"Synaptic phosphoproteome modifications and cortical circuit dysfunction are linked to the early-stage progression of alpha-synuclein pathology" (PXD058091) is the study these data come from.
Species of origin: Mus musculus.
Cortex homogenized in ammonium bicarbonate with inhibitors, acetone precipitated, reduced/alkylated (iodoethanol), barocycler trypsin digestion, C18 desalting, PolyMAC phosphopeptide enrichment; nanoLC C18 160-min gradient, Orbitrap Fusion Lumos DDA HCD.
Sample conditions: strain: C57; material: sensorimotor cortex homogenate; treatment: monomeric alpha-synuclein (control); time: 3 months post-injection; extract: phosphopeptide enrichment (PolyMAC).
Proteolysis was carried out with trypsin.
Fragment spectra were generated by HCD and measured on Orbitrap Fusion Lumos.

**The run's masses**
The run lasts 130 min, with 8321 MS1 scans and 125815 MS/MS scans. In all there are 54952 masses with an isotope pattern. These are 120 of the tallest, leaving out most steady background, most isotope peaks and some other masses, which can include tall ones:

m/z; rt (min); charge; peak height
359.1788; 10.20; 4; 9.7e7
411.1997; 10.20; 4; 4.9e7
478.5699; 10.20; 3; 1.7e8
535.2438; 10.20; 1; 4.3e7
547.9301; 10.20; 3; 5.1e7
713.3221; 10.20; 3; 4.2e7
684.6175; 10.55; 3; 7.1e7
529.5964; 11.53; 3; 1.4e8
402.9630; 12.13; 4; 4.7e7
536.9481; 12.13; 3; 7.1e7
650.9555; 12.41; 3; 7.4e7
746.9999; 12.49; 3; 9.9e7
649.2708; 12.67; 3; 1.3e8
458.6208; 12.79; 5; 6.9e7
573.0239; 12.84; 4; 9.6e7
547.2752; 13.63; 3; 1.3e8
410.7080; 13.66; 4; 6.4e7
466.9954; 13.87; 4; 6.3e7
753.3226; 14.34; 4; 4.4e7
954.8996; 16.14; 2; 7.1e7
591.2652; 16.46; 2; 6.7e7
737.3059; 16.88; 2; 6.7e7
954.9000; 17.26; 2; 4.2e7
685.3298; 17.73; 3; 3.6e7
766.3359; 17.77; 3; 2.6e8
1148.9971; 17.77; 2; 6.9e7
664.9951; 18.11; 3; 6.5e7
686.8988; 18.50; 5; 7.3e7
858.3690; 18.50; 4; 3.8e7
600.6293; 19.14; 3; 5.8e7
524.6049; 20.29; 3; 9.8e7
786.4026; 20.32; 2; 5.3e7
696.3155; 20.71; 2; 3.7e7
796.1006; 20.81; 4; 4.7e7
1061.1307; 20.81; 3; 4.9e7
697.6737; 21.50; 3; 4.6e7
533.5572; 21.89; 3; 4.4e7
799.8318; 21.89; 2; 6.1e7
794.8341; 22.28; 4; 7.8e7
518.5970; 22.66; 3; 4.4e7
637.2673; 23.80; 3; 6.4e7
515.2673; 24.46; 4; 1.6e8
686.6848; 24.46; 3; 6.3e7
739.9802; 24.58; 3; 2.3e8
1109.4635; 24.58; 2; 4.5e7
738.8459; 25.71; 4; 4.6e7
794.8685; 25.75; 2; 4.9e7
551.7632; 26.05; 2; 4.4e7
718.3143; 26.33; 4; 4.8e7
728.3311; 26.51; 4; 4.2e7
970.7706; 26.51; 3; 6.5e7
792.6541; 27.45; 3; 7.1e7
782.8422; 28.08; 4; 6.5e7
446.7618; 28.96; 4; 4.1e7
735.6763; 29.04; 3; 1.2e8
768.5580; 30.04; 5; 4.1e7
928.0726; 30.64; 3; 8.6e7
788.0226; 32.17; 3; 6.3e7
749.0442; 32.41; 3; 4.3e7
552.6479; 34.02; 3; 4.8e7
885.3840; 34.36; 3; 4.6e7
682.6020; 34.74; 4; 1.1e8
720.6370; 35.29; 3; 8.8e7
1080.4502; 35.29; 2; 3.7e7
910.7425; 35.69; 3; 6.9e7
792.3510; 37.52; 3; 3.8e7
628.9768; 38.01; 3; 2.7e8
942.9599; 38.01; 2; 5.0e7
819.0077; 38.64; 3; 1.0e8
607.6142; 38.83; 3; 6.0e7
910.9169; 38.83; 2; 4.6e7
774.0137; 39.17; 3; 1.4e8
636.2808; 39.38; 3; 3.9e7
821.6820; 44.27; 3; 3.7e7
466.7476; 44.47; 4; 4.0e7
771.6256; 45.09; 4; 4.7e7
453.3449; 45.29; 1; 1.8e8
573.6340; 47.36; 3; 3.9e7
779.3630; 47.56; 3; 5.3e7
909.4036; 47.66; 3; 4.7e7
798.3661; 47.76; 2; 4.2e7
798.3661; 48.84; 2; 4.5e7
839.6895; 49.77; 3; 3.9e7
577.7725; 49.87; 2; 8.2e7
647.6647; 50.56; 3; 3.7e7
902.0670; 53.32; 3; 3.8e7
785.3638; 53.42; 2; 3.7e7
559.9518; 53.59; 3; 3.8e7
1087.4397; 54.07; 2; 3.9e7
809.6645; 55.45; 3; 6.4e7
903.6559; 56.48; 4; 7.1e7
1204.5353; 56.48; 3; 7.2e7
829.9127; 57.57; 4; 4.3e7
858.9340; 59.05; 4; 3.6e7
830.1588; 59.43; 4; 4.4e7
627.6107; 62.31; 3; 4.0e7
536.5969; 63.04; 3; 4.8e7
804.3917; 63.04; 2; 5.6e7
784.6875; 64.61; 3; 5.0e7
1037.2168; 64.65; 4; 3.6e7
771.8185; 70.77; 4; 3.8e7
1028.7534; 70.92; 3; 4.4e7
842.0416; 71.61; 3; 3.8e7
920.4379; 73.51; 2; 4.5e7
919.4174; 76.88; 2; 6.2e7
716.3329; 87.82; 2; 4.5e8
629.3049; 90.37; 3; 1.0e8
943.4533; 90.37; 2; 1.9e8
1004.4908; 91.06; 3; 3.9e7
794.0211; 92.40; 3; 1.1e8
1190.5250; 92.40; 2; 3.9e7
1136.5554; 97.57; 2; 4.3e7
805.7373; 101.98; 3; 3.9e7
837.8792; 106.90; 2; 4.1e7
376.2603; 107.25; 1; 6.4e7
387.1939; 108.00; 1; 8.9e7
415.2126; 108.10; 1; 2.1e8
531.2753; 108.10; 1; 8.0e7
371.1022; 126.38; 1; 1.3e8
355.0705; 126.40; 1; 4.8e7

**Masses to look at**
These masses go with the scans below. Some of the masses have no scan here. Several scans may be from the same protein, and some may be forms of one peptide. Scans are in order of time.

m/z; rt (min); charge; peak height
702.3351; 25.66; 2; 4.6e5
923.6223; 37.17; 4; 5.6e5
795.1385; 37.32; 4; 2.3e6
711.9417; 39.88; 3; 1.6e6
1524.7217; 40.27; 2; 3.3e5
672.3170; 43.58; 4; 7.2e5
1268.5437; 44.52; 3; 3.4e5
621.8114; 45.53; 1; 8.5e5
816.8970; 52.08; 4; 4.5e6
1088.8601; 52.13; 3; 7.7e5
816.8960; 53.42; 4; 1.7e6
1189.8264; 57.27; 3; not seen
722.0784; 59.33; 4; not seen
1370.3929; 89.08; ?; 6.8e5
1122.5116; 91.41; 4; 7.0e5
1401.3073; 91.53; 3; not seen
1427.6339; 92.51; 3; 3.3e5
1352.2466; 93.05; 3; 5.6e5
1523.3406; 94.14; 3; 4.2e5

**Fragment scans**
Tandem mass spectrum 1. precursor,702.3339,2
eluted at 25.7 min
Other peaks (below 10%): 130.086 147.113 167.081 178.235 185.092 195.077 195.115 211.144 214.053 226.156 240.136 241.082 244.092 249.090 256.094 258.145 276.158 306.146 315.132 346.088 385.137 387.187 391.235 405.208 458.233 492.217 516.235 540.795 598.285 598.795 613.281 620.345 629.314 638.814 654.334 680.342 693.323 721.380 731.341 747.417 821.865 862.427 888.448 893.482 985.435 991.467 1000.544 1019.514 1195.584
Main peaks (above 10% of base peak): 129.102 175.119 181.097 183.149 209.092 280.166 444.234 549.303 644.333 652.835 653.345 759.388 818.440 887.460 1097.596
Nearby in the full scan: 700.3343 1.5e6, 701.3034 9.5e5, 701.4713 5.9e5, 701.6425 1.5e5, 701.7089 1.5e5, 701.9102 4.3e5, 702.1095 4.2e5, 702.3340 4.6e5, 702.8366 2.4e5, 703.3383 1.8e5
Assigned peaks:
y(1)+ +R: 175.12
y(3)+ +TE: 405.21
y(5)+ +SK: 620.35
y(6)+ +T: 721.38
y(7)+ +P: 818.44
y(8)+ +S(+79.97): 985.44
y(10)+ +PI: 1195.58
y(10)++: 598.29
b(2)+ +(-17.03)-QP: 209.09
b(3)+ +P: 306.15
y(8)-H3PO4+: 887.46
y(8)-H3PO4++: 444.23
y(9)-H3PO4+: 1000.54
y(10)-H3PO4+: 1097.60
y(10)-H3PO4++: 549.30
a(2)+: 181.10
precursor-H3PO4++: 653.35
precursor-H2O++: 693.32
internal-PI-CO: 183.15
internal-PP: 195.12
internal-PI: 211.14
Top candidate: (-17.03)-QPPIS(+79.97)PTSKTER (confident)
From: Ankyrin-2 (Ank2, Q8C8R3)

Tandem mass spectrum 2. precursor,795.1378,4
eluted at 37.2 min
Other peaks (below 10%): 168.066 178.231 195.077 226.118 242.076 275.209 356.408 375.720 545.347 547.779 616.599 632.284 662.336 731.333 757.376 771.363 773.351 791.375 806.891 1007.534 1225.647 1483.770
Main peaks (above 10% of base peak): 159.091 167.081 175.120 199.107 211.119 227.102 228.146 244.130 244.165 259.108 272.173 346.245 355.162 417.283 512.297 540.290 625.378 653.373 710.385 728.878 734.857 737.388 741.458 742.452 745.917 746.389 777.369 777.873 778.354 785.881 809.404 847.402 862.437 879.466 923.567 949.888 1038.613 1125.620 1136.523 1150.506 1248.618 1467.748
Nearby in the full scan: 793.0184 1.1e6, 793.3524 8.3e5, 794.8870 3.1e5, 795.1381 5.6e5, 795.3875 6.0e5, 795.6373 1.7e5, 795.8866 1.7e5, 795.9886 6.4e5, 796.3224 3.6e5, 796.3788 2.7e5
Assigned peaks:
y(2)+ +KK: 275.21
y(3)+ +A: 346.25
y(4)+ +A: 417.28
y(5)+ +Q: 545.35
y(7)+ +PV: 741.46
b(2)+ +AR: 228.15
b(5)+ +PSQ: 540.29
b(6)+ +L: 653.37
b(7)++ +P: 375.72
b(8)+ +E: 879.47
b(9)+ +Q: 1007.53
b(10)++ +S: 547.78
y(9)-H3PO4+: 923.57
y(10)-H3PO4+: 1038.61
y(11)-H3PO4+: 1125.62
b(2)-NH3+: 211.12
b(8)-NH3+: 862.44
a(5)+: 512.30
a(6)+: 625.38
internal-GSV-H2O: 226.12
internal-GSV: 244.13
internal-PEQ: 355.16
Top candidate: ARPSQLPEQSSSAQQNGSVSDIS(+79.97)PVQAAKK at M+2 (fairly confident) or ARPSQLPEQSS(+79.97)SAQQN(+0.98)GSVSDISPVQAAKK at M+1 (doubtful)
From: Isoform 1 of Kinesin-like protein KIF2A (Kif2a, P28740-1) (or a close relative)

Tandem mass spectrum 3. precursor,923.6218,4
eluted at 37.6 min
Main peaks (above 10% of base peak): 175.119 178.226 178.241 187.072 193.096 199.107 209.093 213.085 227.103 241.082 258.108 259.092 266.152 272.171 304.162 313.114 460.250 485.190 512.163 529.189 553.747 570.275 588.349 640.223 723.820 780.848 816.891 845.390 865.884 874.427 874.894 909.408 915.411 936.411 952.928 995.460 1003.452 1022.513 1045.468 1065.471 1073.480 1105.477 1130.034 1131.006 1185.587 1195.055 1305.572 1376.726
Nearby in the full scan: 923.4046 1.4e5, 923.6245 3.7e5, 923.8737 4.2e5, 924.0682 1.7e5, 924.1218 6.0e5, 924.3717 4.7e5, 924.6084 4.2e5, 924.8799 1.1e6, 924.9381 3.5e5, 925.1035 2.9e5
Assigned peaks:
y(1)+ +R: 175.12
y(2)+ +E: 304.16
y(8)++: 553.75
y(11)++ +PQD: 723.82
y(12)++ +N: 780.85
y(14)++ +EK: 909.41
y(15)++ +S: 952.93
y(16)++ +T: 1003.45
y(18)++ +GM(+15.99): 1105.48
y(23)+++: 936.41
y(18)-CH4SO++: 1073.48
internal-EPEE: 485.19
Top candidate: ES(+79.97)ESDQEPEEEIGM(+15.99)TSEKNPQDEQERMEER (tentative) or ESES(+79.97)DQEPEEEIGM(+15.99)TSEKNPQDEQERMEER (tentative)
From: a variant or close relative of Ankyrin-2 (Ank2, Q8C8R3)

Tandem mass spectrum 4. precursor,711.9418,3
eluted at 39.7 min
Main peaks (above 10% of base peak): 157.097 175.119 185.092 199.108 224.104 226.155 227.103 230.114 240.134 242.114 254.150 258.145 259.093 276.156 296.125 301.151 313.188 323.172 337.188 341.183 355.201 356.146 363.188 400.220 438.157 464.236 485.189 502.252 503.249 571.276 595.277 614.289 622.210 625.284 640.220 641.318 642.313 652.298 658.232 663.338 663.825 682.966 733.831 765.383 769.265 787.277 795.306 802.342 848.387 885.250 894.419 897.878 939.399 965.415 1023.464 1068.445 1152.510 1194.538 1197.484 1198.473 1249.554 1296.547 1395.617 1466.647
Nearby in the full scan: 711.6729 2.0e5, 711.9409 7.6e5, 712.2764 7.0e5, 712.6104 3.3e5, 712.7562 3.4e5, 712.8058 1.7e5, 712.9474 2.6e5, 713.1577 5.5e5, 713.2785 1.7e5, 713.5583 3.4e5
Assigned peaks:
y(2)+ +EK: 276.16
y(3)+ +S: 363.19
y(4)+ +T: 464.24
y(5)+ +M: 595.28
y(6)+ +G: 652.30
y(7)+ +I: 765.38
y(8)+ +E: 894.42
y(9)+ +E: 1023.46
y(10)+ +E: 1152.51
y(11)+ +P: 1249.55
y(11)++: 625.28
b(7)+: 885.25
y(2)-H2O+: 258.15
y(14)-H2O++: 802.34
b(6)-H3PO4+: 658.23
b(7)-H3PO4+: 787.28
internal-EPE: 356.15
internal-EPEE: 485.19
Top candidate: ESES(+79.97)DQEPEEEIGMTSEK (tentative) or ES(+79.97)ESDQEPEEEIGMTSEK (tentative)
From: Ankyrin-2 (Ank2, Q8C8R3)

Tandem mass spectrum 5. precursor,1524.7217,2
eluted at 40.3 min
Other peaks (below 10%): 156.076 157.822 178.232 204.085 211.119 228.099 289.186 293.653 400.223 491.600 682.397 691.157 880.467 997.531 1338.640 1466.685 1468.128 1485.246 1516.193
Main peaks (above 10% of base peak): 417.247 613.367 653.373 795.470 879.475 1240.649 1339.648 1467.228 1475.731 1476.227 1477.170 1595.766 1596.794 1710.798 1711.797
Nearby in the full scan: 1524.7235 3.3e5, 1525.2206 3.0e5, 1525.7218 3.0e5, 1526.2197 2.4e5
Assigned peaks:
y(3)+ +AAK: 289.19
y(4)+ +Q: 417.25
y(6)+ +PV: 613.37
y(13)+: 1338.64
b(6)+: 653.37
b(8)+ +PE: 879.48
b(13)+: 1339.65
b(15)+ +QQ: 1595.77
b(16)+ +N(+0.98): 1710.80
y(4)-NH3+: 400.22
y(7)-H2O+: 682.40
y(8)-H2O+: 795.47
y(10)-H2O+: 997.53
y(13)-H3PO4+: 1240.65
b(2)-NH3+: 211.12
precursor-H3PO4++: 1475.73
precursor-NH3++: 1516.19
b(16)+ isotope: 1711.80
Top candidate: ARPSQLPEQSSSAQQN(+0.98)GS(+79.97)VSDISPVQAAK (leaning) or ARPSQLPEQSSSAQQNGSVSDIS(+79.97)PVQAAK at M+1 (doubtful)
From: Isoform 1 of Kinesin-like protein KIF2A (Kif2a, P28740-1) (or a close relative)

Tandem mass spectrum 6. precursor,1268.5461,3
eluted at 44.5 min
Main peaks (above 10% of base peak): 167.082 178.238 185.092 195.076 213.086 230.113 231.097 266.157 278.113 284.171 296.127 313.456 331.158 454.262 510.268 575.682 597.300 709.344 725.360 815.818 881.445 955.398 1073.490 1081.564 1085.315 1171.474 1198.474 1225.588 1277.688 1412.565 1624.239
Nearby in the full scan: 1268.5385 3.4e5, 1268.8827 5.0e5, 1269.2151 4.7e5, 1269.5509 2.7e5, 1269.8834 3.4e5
Assigned peaks:
y(2)+ +HK: 284.17
y(4)+ +PE: 510.27
y(5)+ +S: 597.30
y(6)+ +Q: 725.36
y(8)+ +GV: 881.45
y(10)+ +SL: 1081.56
y(12)+ +PV: 1277.69
b(2)+ +ET: 231.10
y(24)-H3PO4++: 1225.59
b(2)-H2O+: 213.09
Top candidate: ETTQPETC(+57.02)DGHGC(+57.02)ETVS(+79.97)PSNSATPVSLGVQSPEHK (doubtful) or ETTQPETC(+57.02)DGHGC(+57.02)ETVSPSNSAT(+79.97)PVSLGVQSPEHK (doubtful) or ETTQPETC(+57.02)DGHGC(+57.02)ETVSPSNS(+79.97)ATPVSLGVQSPEHK (doubtful) or ETTQPETC(+57.02)DGHGC(+57.02)ETVSPS(+79.97)NSATPVSLGVQSPEHK (doubtful)
From: Ankyrin-2 (Ank2, Q8C8R3), if the peptide is right

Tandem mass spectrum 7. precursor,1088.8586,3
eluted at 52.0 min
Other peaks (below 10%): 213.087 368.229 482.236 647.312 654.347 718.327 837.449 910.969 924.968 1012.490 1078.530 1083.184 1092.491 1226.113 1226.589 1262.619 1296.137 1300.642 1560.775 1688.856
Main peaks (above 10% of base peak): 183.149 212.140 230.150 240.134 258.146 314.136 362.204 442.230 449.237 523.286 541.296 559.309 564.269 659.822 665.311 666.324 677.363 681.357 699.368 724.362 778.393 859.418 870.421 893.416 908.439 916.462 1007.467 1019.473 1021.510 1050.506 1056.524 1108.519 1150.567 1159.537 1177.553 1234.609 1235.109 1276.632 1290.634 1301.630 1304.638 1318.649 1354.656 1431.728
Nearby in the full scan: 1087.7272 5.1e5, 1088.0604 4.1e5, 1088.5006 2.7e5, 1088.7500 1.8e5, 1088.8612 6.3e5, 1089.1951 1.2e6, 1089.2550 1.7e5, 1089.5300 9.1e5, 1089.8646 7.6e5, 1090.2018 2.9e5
Assigned peaks:
y(3)+ +SQK: 362.20
y(4)+ +S: 449.24
y(5)+ +D: 564.27
y(6)+ +T: 665.31
y(7)+ +I: 778.39
y(8)+ +D: 893.42
y(9)+ +N: 1007.47
y(10)+ +T: 1108.52
y(12)+ +PI: 1318.65
y(12)++: 659.82
y(13)+ +L: 1431.73
y(14)+ +E: 1560.78
y(15)+ +K: 1688.86
y(18)++ +HSE: 1021.51
y(22)++: 1234.61
b(5)+: 559.31
b(23)++: 1300.64
y(2)-NH3+: 258.15
y(6)-H2O+: 647.31
y(12)-NH3+: 1301.63
y(22)-NH3++: 1226.11
y(24)-H3PO4++: 1304.64
b(2)-H2O+: 213.09
b(3)-H2O+: 314.14
b(4)-H2O+: 442.23
b(5)-H2O+: 541.30
b(7)-H3PO4+: 699.37
b(10)-H3PO4+: 1012.49
b(12)-H3PO4+: 1262.62
b(17)-H3PO4++: 924.97
b(21)-H2O++: 1177.55
precursor-NH3+++: 1083.18
internal-TK-H2O: 212.14
internal-TK: 230.15
internal-HSEK: 482.24
internal-PITNDI: 654.35
y(22)++ isotope: 1235.11
Top candidate: ETTKVGT(+79.97)PTDIHSEKELPITNDITDSSQK (confident)
From: Ankyrin-2 (Ank2, Q8C8R3)

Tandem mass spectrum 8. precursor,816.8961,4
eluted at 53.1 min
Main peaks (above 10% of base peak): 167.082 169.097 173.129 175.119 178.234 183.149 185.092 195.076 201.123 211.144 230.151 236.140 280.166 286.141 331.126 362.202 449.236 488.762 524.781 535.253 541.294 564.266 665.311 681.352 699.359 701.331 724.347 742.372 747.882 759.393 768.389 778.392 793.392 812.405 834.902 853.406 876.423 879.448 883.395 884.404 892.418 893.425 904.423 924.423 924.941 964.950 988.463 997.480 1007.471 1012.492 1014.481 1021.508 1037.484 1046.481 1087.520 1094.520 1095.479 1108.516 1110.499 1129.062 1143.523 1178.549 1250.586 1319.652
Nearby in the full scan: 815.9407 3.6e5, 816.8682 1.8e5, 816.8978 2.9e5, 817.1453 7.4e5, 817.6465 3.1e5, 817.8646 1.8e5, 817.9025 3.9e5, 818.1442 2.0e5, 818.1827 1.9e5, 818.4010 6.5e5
The same neutral mass as scan 7, in a different charge state. Recurring here: scan 7's y(4)+, y(5)+, y(6)+, y(7)+, y(8)+, y(9)+, y(10)+ and y(18)++.
Assigned peaks:
y(3)+ +SQK: 362.20
y(4)+ +S: 449.24
y(5)+ +D: 564.27
y(6)+ +T: 665.31
y(7)+ +I: 778.39
y(8)+ +D: 893.43
y(9)+ +N: 1007.47
y(10)+ +T: 1108.52
y(18)++: 1021.51
y(18)+++: 681.35
b(27)+++: 997.48
b(5)-H2O+: 541.29
b(7)-H3PO4+: 699.36
b(10)-H3PO4+: 1012.49
b(17)-H2O++: 964.95
precursor-H2O++++: 812.41
internal-TND: 331.13
Top candidate: ETTKVGT(+79.97)PTDIHSEKELPITNDITDSSQK (tentative) or ET(+79.97)TKVGTPTDIHSEKELPITNDITDSSQK (doubtful) or ETT(+79.97)KVGTPTDIHSEKELPITNDITDSSQK (doubtful) or ETTKVGTPT(+79.97)DIHSEKELPITNDITDSSQK (doubtful)
From: Ankyrin-2 (Ank2, Q8C8R3)

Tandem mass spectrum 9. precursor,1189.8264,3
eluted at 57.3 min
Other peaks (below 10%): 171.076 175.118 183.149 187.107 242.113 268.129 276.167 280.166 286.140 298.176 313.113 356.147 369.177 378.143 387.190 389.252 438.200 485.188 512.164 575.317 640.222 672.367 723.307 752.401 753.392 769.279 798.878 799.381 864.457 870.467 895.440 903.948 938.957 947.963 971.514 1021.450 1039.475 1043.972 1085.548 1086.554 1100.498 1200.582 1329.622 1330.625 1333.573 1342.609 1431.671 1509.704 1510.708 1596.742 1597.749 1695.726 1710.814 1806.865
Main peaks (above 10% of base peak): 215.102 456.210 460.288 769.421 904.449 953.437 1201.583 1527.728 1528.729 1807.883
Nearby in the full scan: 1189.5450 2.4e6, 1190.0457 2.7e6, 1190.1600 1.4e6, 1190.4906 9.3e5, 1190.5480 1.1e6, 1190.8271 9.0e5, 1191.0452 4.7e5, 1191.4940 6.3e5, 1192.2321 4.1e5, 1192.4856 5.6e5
Assigned peaks:
y(8)+: 864.46
y(23)++: 1333.57
Top candidate: ESESDQEPEEEIGMTSEKNDET(+79.97)ESTETSVLK (doubtful) or ESESDQEPEEEIGMTSEKNDETESTETS(+79.97)VLK (doubtful) or ESESDQEPEEEIGMTS(+79.97)EKNDETESTETSVLK (doubtful) or ESESDQEPEEEIGMTSEKNDETES(+79.97)TETSVLK (doubtful)
From: Ankyrin-2 (Ank2, Q8C8R3), if the peptide is right

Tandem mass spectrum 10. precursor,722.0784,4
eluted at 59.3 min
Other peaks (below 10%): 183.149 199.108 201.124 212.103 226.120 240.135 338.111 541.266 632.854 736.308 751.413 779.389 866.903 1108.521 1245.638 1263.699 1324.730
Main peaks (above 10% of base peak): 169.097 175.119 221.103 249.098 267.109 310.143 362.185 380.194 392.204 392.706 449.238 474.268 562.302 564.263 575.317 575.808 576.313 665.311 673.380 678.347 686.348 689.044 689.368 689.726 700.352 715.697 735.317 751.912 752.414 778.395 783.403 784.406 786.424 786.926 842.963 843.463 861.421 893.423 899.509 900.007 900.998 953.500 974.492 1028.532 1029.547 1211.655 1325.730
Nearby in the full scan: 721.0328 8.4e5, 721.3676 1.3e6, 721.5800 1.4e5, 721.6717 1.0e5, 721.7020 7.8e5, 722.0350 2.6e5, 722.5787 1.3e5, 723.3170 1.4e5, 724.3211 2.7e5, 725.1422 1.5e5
Relative to scan 7, the neutral mass is about 379.27 Da lighter. Recurring here: scan 7's y(4)+, y(5)+, y(6)+, y(7)+, y(8)+ and y(10)+.
Assigned peaks:
y(4)+: 449.24
y(5)+ +D: 564.26
y(6)+ +T: 665.31
y(7)+ +I: 778.40
y(8)+ +D: 893.42
y(10)+ +TN: 1108.52
b(3)+ +VGT(+79.97): 338.11
b(3)-H3PO4+: 240.14
Top candidate: VGT(+79.97)PTDIHS(+79.97)EKELPITNDITDSSQK (tentative) or VGT(+79.97)PT(+79.97)DIHSEKELPITNDITDSSQK (doubtful) or VGT(+79.97)PTDIHSEKELPIT(+79.97)NDITDSSQK (doubtful)
From: Ankyrin-2 (Ank2, Q8C8R3)

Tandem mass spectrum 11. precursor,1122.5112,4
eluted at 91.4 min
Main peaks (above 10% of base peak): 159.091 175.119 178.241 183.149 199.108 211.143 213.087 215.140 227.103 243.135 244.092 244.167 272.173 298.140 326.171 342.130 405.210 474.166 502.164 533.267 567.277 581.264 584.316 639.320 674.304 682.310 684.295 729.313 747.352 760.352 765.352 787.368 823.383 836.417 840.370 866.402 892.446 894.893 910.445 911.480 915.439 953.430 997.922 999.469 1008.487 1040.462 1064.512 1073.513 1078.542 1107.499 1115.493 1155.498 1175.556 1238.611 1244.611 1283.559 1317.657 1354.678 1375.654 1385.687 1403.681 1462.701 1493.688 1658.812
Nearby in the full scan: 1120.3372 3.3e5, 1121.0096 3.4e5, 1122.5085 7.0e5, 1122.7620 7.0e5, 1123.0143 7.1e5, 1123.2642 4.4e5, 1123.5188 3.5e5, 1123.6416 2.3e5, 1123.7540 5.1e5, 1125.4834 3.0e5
Assigned peaks:
y(1)+ +R: 175.12
y(3)+ +TE: 405.21
y(4)+ +Q: 533.27
y(6)+ +TM: 765.35
y(7)+ +T: 866.40
y(8)+ +S: 953.43
y(9)+ +S: 1040.46
y(10)+ +D: 1155.50
y(11)+ +Q: 1283.56
y(13)+ +PI: 1493.69
y(13)++: 747.35
y(17)++: 997.92
b(2)+ +EI: 243.14
b(11)+: 1175.56
b(13)+ +EV: 1403.68
b(6)-H3PO4+: 567.28
b(13)-H2O+: 1385.69
b(19)-NH3++: 1008.49
b(20)-H2O++: 1064.51
a(2)+: 215.14
internal-PED: 342.13
Top candidate: EIAS(+79.97)PSSPVKVEVTITDQALESMPEDC(+57.02)PIQDSSTTMQTER (tentative) or EIASPSS(+79.97)PVKVEVTITDQALESMPEDC(+57.02)PIQDSSTTMQTER (doubtful) or EIASPS(+79.97)SPVKVEVTITDQALESMPEDC(+57.02)PIQDSSTTMQTER (doubtful)
From: Ankyrin-2 (Ank2, Q8C8R3)

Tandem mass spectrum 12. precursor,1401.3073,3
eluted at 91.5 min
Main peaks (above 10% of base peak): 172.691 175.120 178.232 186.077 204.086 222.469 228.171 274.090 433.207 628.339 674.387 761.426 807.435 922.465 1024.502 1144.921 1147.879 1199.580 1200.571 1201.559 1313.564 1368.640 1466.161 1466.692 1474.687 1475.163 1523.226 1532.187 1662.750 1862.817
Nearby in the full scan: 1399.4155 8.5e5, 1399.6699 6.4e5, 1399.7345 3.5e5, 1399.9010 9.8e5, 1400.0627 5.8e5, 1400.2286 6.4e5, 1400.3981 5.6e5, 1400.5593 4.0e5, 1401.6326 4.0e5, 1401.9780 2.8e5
Assigned peaks:
y(1)+ +R: 175.12
y(7)+: 807.44
y(8)+ +D: 922.47
y(10)+ +YD: 1200.57
y(14)+: 1662.75
y(16)+ +LS: 1862.82
y(27)++: 1474.69
b(2)+ +VK: 228.17
b(6)+: 674.39
b(7)+ +S: 761.43
y(27)-NH3++: 1466.16
Top candidate: VKEFGISPS(+79.97)DIPFSQGGGSRPDLSPSYDYDDFSPSITR at M+1 (tentative) or VKEFGISPS(+79.97)DIPFSQ(+0.98)GGGSRPDLSPSYDYDDFSPSITR (doubtful) or VKEFGIS(+79.97)PSDIPFSQGGGSRPDLSPSYDYDDFSPSITR at M+1 (doubtful) or VKEFGISPSDIPFSQGGGSRPDLS(+79.97)PSYDYDDFSPSITR at M+1 (doubtful)
From: Isoform 1 of Kinesin-like protein KIF2A (Kif2a, P28740-1)

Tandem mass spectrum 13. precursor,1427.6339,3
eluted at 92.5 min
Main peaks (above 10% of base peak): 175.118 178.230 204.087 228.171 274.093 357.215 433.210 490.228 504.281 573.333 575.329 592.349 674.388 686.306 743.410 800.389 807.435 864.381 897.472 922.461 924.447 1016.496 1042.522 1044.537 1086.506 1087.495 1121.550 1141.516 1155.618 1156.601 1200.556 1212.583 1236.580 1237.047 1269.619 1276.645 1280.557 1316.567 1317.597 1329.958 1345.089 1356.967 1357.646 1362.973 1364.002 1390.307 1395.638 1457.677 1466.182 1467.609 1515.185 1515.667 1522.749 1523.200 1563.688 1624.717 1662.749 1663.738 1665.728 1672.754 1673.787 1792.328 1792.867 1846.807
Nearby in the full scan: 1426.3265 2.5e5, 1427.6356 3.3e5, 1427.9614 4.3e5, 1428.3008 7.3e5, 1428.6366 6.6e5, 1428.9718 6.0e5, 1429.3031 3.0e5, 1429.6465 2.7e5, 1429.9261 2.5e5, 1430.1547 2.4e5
Assigned peaks:
y(1)+ +R: 175.12
y(5)+: 573.33
y(7)+ +FS: 807.44
y(8)+ +D: 922.46
y(10)+ +YD: 1200.56
y(14)+: 1662.75
b(2)+ +VK: 228.17
b(3)+ +E: 357.22
b(4)+ +F: 504.28
b(6)+ +GI: 674.39
b(7)-H3PO4+: 743.41
b(10)-H3PO4+: 1042.52
b(11)-H3PO4+: 1155.62
Top candidate: VKEFGIS(+79.97)PSDIPFSQGGGSRPDLS(+79.97)PSYDYDDFSPSITR (tentative) or VKEFGIS(+79.97)PSDIPFS(+79.97)QGGGSRPDLSPSYDYDDFSPSITR (doubtful) or VKEFGIS(+79.97)PSDIPFSQGGGS(+79.97)RPDLSPSYDYDDFSPSITR (doubtful)
From: Isoform 1 of Kinesin-like protein KIF2A (Kif2a, P28740-1), if the peptide is right

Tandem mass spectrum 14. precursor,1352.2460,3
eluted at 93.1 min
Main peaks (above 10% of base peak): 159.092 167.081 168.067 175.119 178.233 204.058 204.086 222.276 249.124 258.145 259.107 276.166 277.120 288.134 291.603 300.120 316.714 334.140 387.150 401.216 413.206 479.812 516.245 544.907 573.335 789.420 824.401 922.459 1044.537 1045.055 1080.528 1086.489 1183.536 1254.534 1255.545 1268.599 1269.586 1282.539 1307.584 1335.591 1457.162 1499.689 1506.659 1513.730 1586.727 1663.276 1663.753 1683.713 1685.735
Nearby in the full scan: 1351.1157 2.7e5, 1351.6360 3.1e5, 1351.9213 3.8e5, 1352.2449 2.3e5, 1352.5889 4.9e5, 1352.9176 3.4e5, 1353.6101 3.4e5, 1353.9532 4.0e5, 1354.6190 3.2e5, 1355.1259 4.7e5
Assigned peaks:
y(1)+ +R: 175.12
y(2)+ +T: 276.17
y(5)+ +PSI: 573.34
b(2)+ +EF: 277.12
b(3)+ +G: 334.14
y(7)-H3PO4+: 789.42
b(2)-H2O+: 259.11
b(5)-H3PO4+: 516.25
a(2)+: 249.12
internal-PSD: 300.12
internal-PSDI: 413.21
Top candidate: EFGIS(+79.97)PSDIPFSQGGGSRPDLSPSYDYDDFS(+79.97)PSITR at M+1 (doubtful) or EFGISPSDIPFSQGGGSRPDLSPSYDY(+79.97)DDFS(+79.97)PSITR at M+1 (doubtful) or EFGISPSDIPFSQGGGSRPDLS(+79.97)PSYDYDDFS(+79.97)PSITR at M+1 (doubtful)
From: Isoform 1 of Kinesin-like protein KIF2A (Kif2a, P28740-1), if the peptide is right

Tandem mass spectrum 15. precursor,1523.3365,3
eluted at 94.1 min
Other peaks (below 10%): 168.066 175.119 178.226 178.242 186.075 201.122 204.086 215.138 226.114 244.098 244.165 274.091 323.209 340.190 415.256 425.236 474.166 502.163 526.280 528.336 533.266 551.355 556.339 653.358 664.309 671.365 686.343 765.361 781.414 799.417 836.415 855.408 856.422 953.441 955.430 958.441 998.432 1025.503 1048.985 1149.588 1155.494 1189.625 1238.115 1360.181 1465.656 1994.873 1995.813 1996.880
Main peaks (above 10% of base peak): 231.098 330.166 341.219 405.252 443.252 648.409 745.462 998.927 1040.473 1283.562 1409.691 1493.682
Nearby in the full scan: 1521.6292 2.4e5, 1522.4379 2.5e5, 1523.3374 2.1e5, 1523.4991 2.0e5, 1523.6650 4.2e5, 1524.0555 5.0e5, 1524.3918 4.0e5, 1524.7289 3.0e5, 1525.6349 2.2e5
Assigned peaks:
y(1)+ +R: 175.12
y(4)+ +QTE: 533.27
y(5)+ +M: 664.31
y(6)+ +T: 765.36
y(8)+ +ST: 953.44
y(9)+ +S: 1040.47
y(10)+ +D: 1155.49
y(11)+ +Q: 1283.56
y(13)+ +PI: 1493.68
y(17)+: 1994.87
b(13)-H3PO4++: 653.36
a(2)+: 215.14
Top candidate: EIAS(+79.97)PSSPVKVEVTITDQALES(+79.97)MPEDC(+57.02)PIQDSSTTMQTER at M+1 (doubtful) or EIAS(+79.97)PSS(+79.97)PVKVEVTITDQALESMPEDC(+57.02)PIQDSSTTMQTER at M+1 (doubtful) or EIAS(+79.97)PSSPVKVEVT(+79.97)ITDQALESMPEDC(+57.02)PIQDSSTTMQTER at M+1 (doubtful) or EIASPSS(+79.97)PVKVEVTITDQALES(+79.97)MPEDC(+57.02)PIQDSSTTMQTER at M+1 (doubtful)
From: Ankyrin-2 (Ank2, Q8C8R3), if the peptide is right

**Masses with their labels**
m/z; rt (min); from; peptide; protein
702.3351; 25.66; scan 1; (-17.03)-QPPIS(+79.97)PTSKTER; Ank2
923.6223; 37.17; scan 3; ES(+79.97)ESDQEPEEEIGM(+15.99)TSEKNPQDEQERMEER (site uncertain); a variant or close relative of Ank2
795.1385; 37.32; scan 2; ARPSQLPEQSSSAQQNGSVSDIS(+79.97)PVQAAKK at M+2 (modification uncertain); Kif2a (or a close relative)
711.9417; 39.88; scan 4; ESES(+79.97)DQEPEEEIGMTSEK (site uncertain); Ank2
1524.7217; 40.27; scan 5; ARPSQLPEQSSSAQQN(+0.98)GS(+79.97)VSDISPVQAAK (modification uncertain); Kif2a (or a close relative)
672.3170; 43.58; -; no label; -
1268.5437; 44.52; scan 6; ETTQPETC(+57.02)DGHGC(+57.02)ETVS(+79.97)PSNSATPVSLGVQSPEHK (only a guess); Ank2, if the peptide is right
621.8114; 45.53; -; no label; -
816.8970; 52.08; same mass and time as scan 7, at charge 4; ETTKVGT(+79.97)PTDIHSEKELPITNDITDSSQK; Ank2
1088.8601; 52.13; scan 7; ETTKVGT(+79.97)PTDIHSEKELPITNDITDSSQK; Ank2
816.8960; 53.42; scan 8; ETTKVGT(+79.97)PTDIHSEKELPITNDITDSSQK (site uncertain); Ank2
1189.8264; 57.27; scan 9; ESESDQEPEEEIGMTSEKNDET(+79.97)ESTETSVLK (only a guess); Ank2, if the peptide is right
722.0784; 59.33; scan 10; VGT(+79.97)PTDIHS(+79.97)EKELPITNDITDSSQK (site uncertain); Ank2
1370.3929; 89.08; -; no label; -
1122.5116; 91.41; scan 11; EIAS(+79.97)PSSPVKVEVTITDQALESMPEDC(+57.02)PIQDSSTTMQTER (site uncertain); Ank2
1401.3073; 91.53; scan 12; VKEFGISPS(+79.97)DIPFSQGGGSRPDLSPSYDYDDFSPSITR at M+1 (modification uncertain); Kif2a
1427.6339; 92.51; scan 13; VKEFGIS(+79.97)PSDIPFSQGGGSRPDLS(+79.97)PSYDYDDFSPSITR (uncertain); Kif2a, if the peptide is right
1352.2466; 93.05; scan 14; EFGIS(+79.97)PSDIPFSQGGGSRPDLSPSYDYDDFS(+79.97)PSITR at M+1 (only a guess); Kif2a, if the peptide is right
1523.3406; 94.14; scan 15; EIAS(+79.97)PSSPVKVEVTITDQALES(+79.97)MPEDC(+57.02)PIQDSSTTMQTER at M+1 (only a guess); Ank2, if the peptide is right

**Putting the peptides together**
- Scans 1, 3, 4, 7, 8, 10 and 11: 6 peptides of Ankyrin-2 (Ank2, Q8C8R3) or of its close relatives. Scans 6, 9 and 15 may belong here too.
- Scans 2, 5 and 12: 3 peptides of Isoform 1 of Kinesin-like protein KIF2A (Kif2a, P28740-1). These scans cover residues 90-119 and 522-559 of its 716 residues. 2 of the peptides could also come from a close relative. Scans 13 and 14 may belong here too.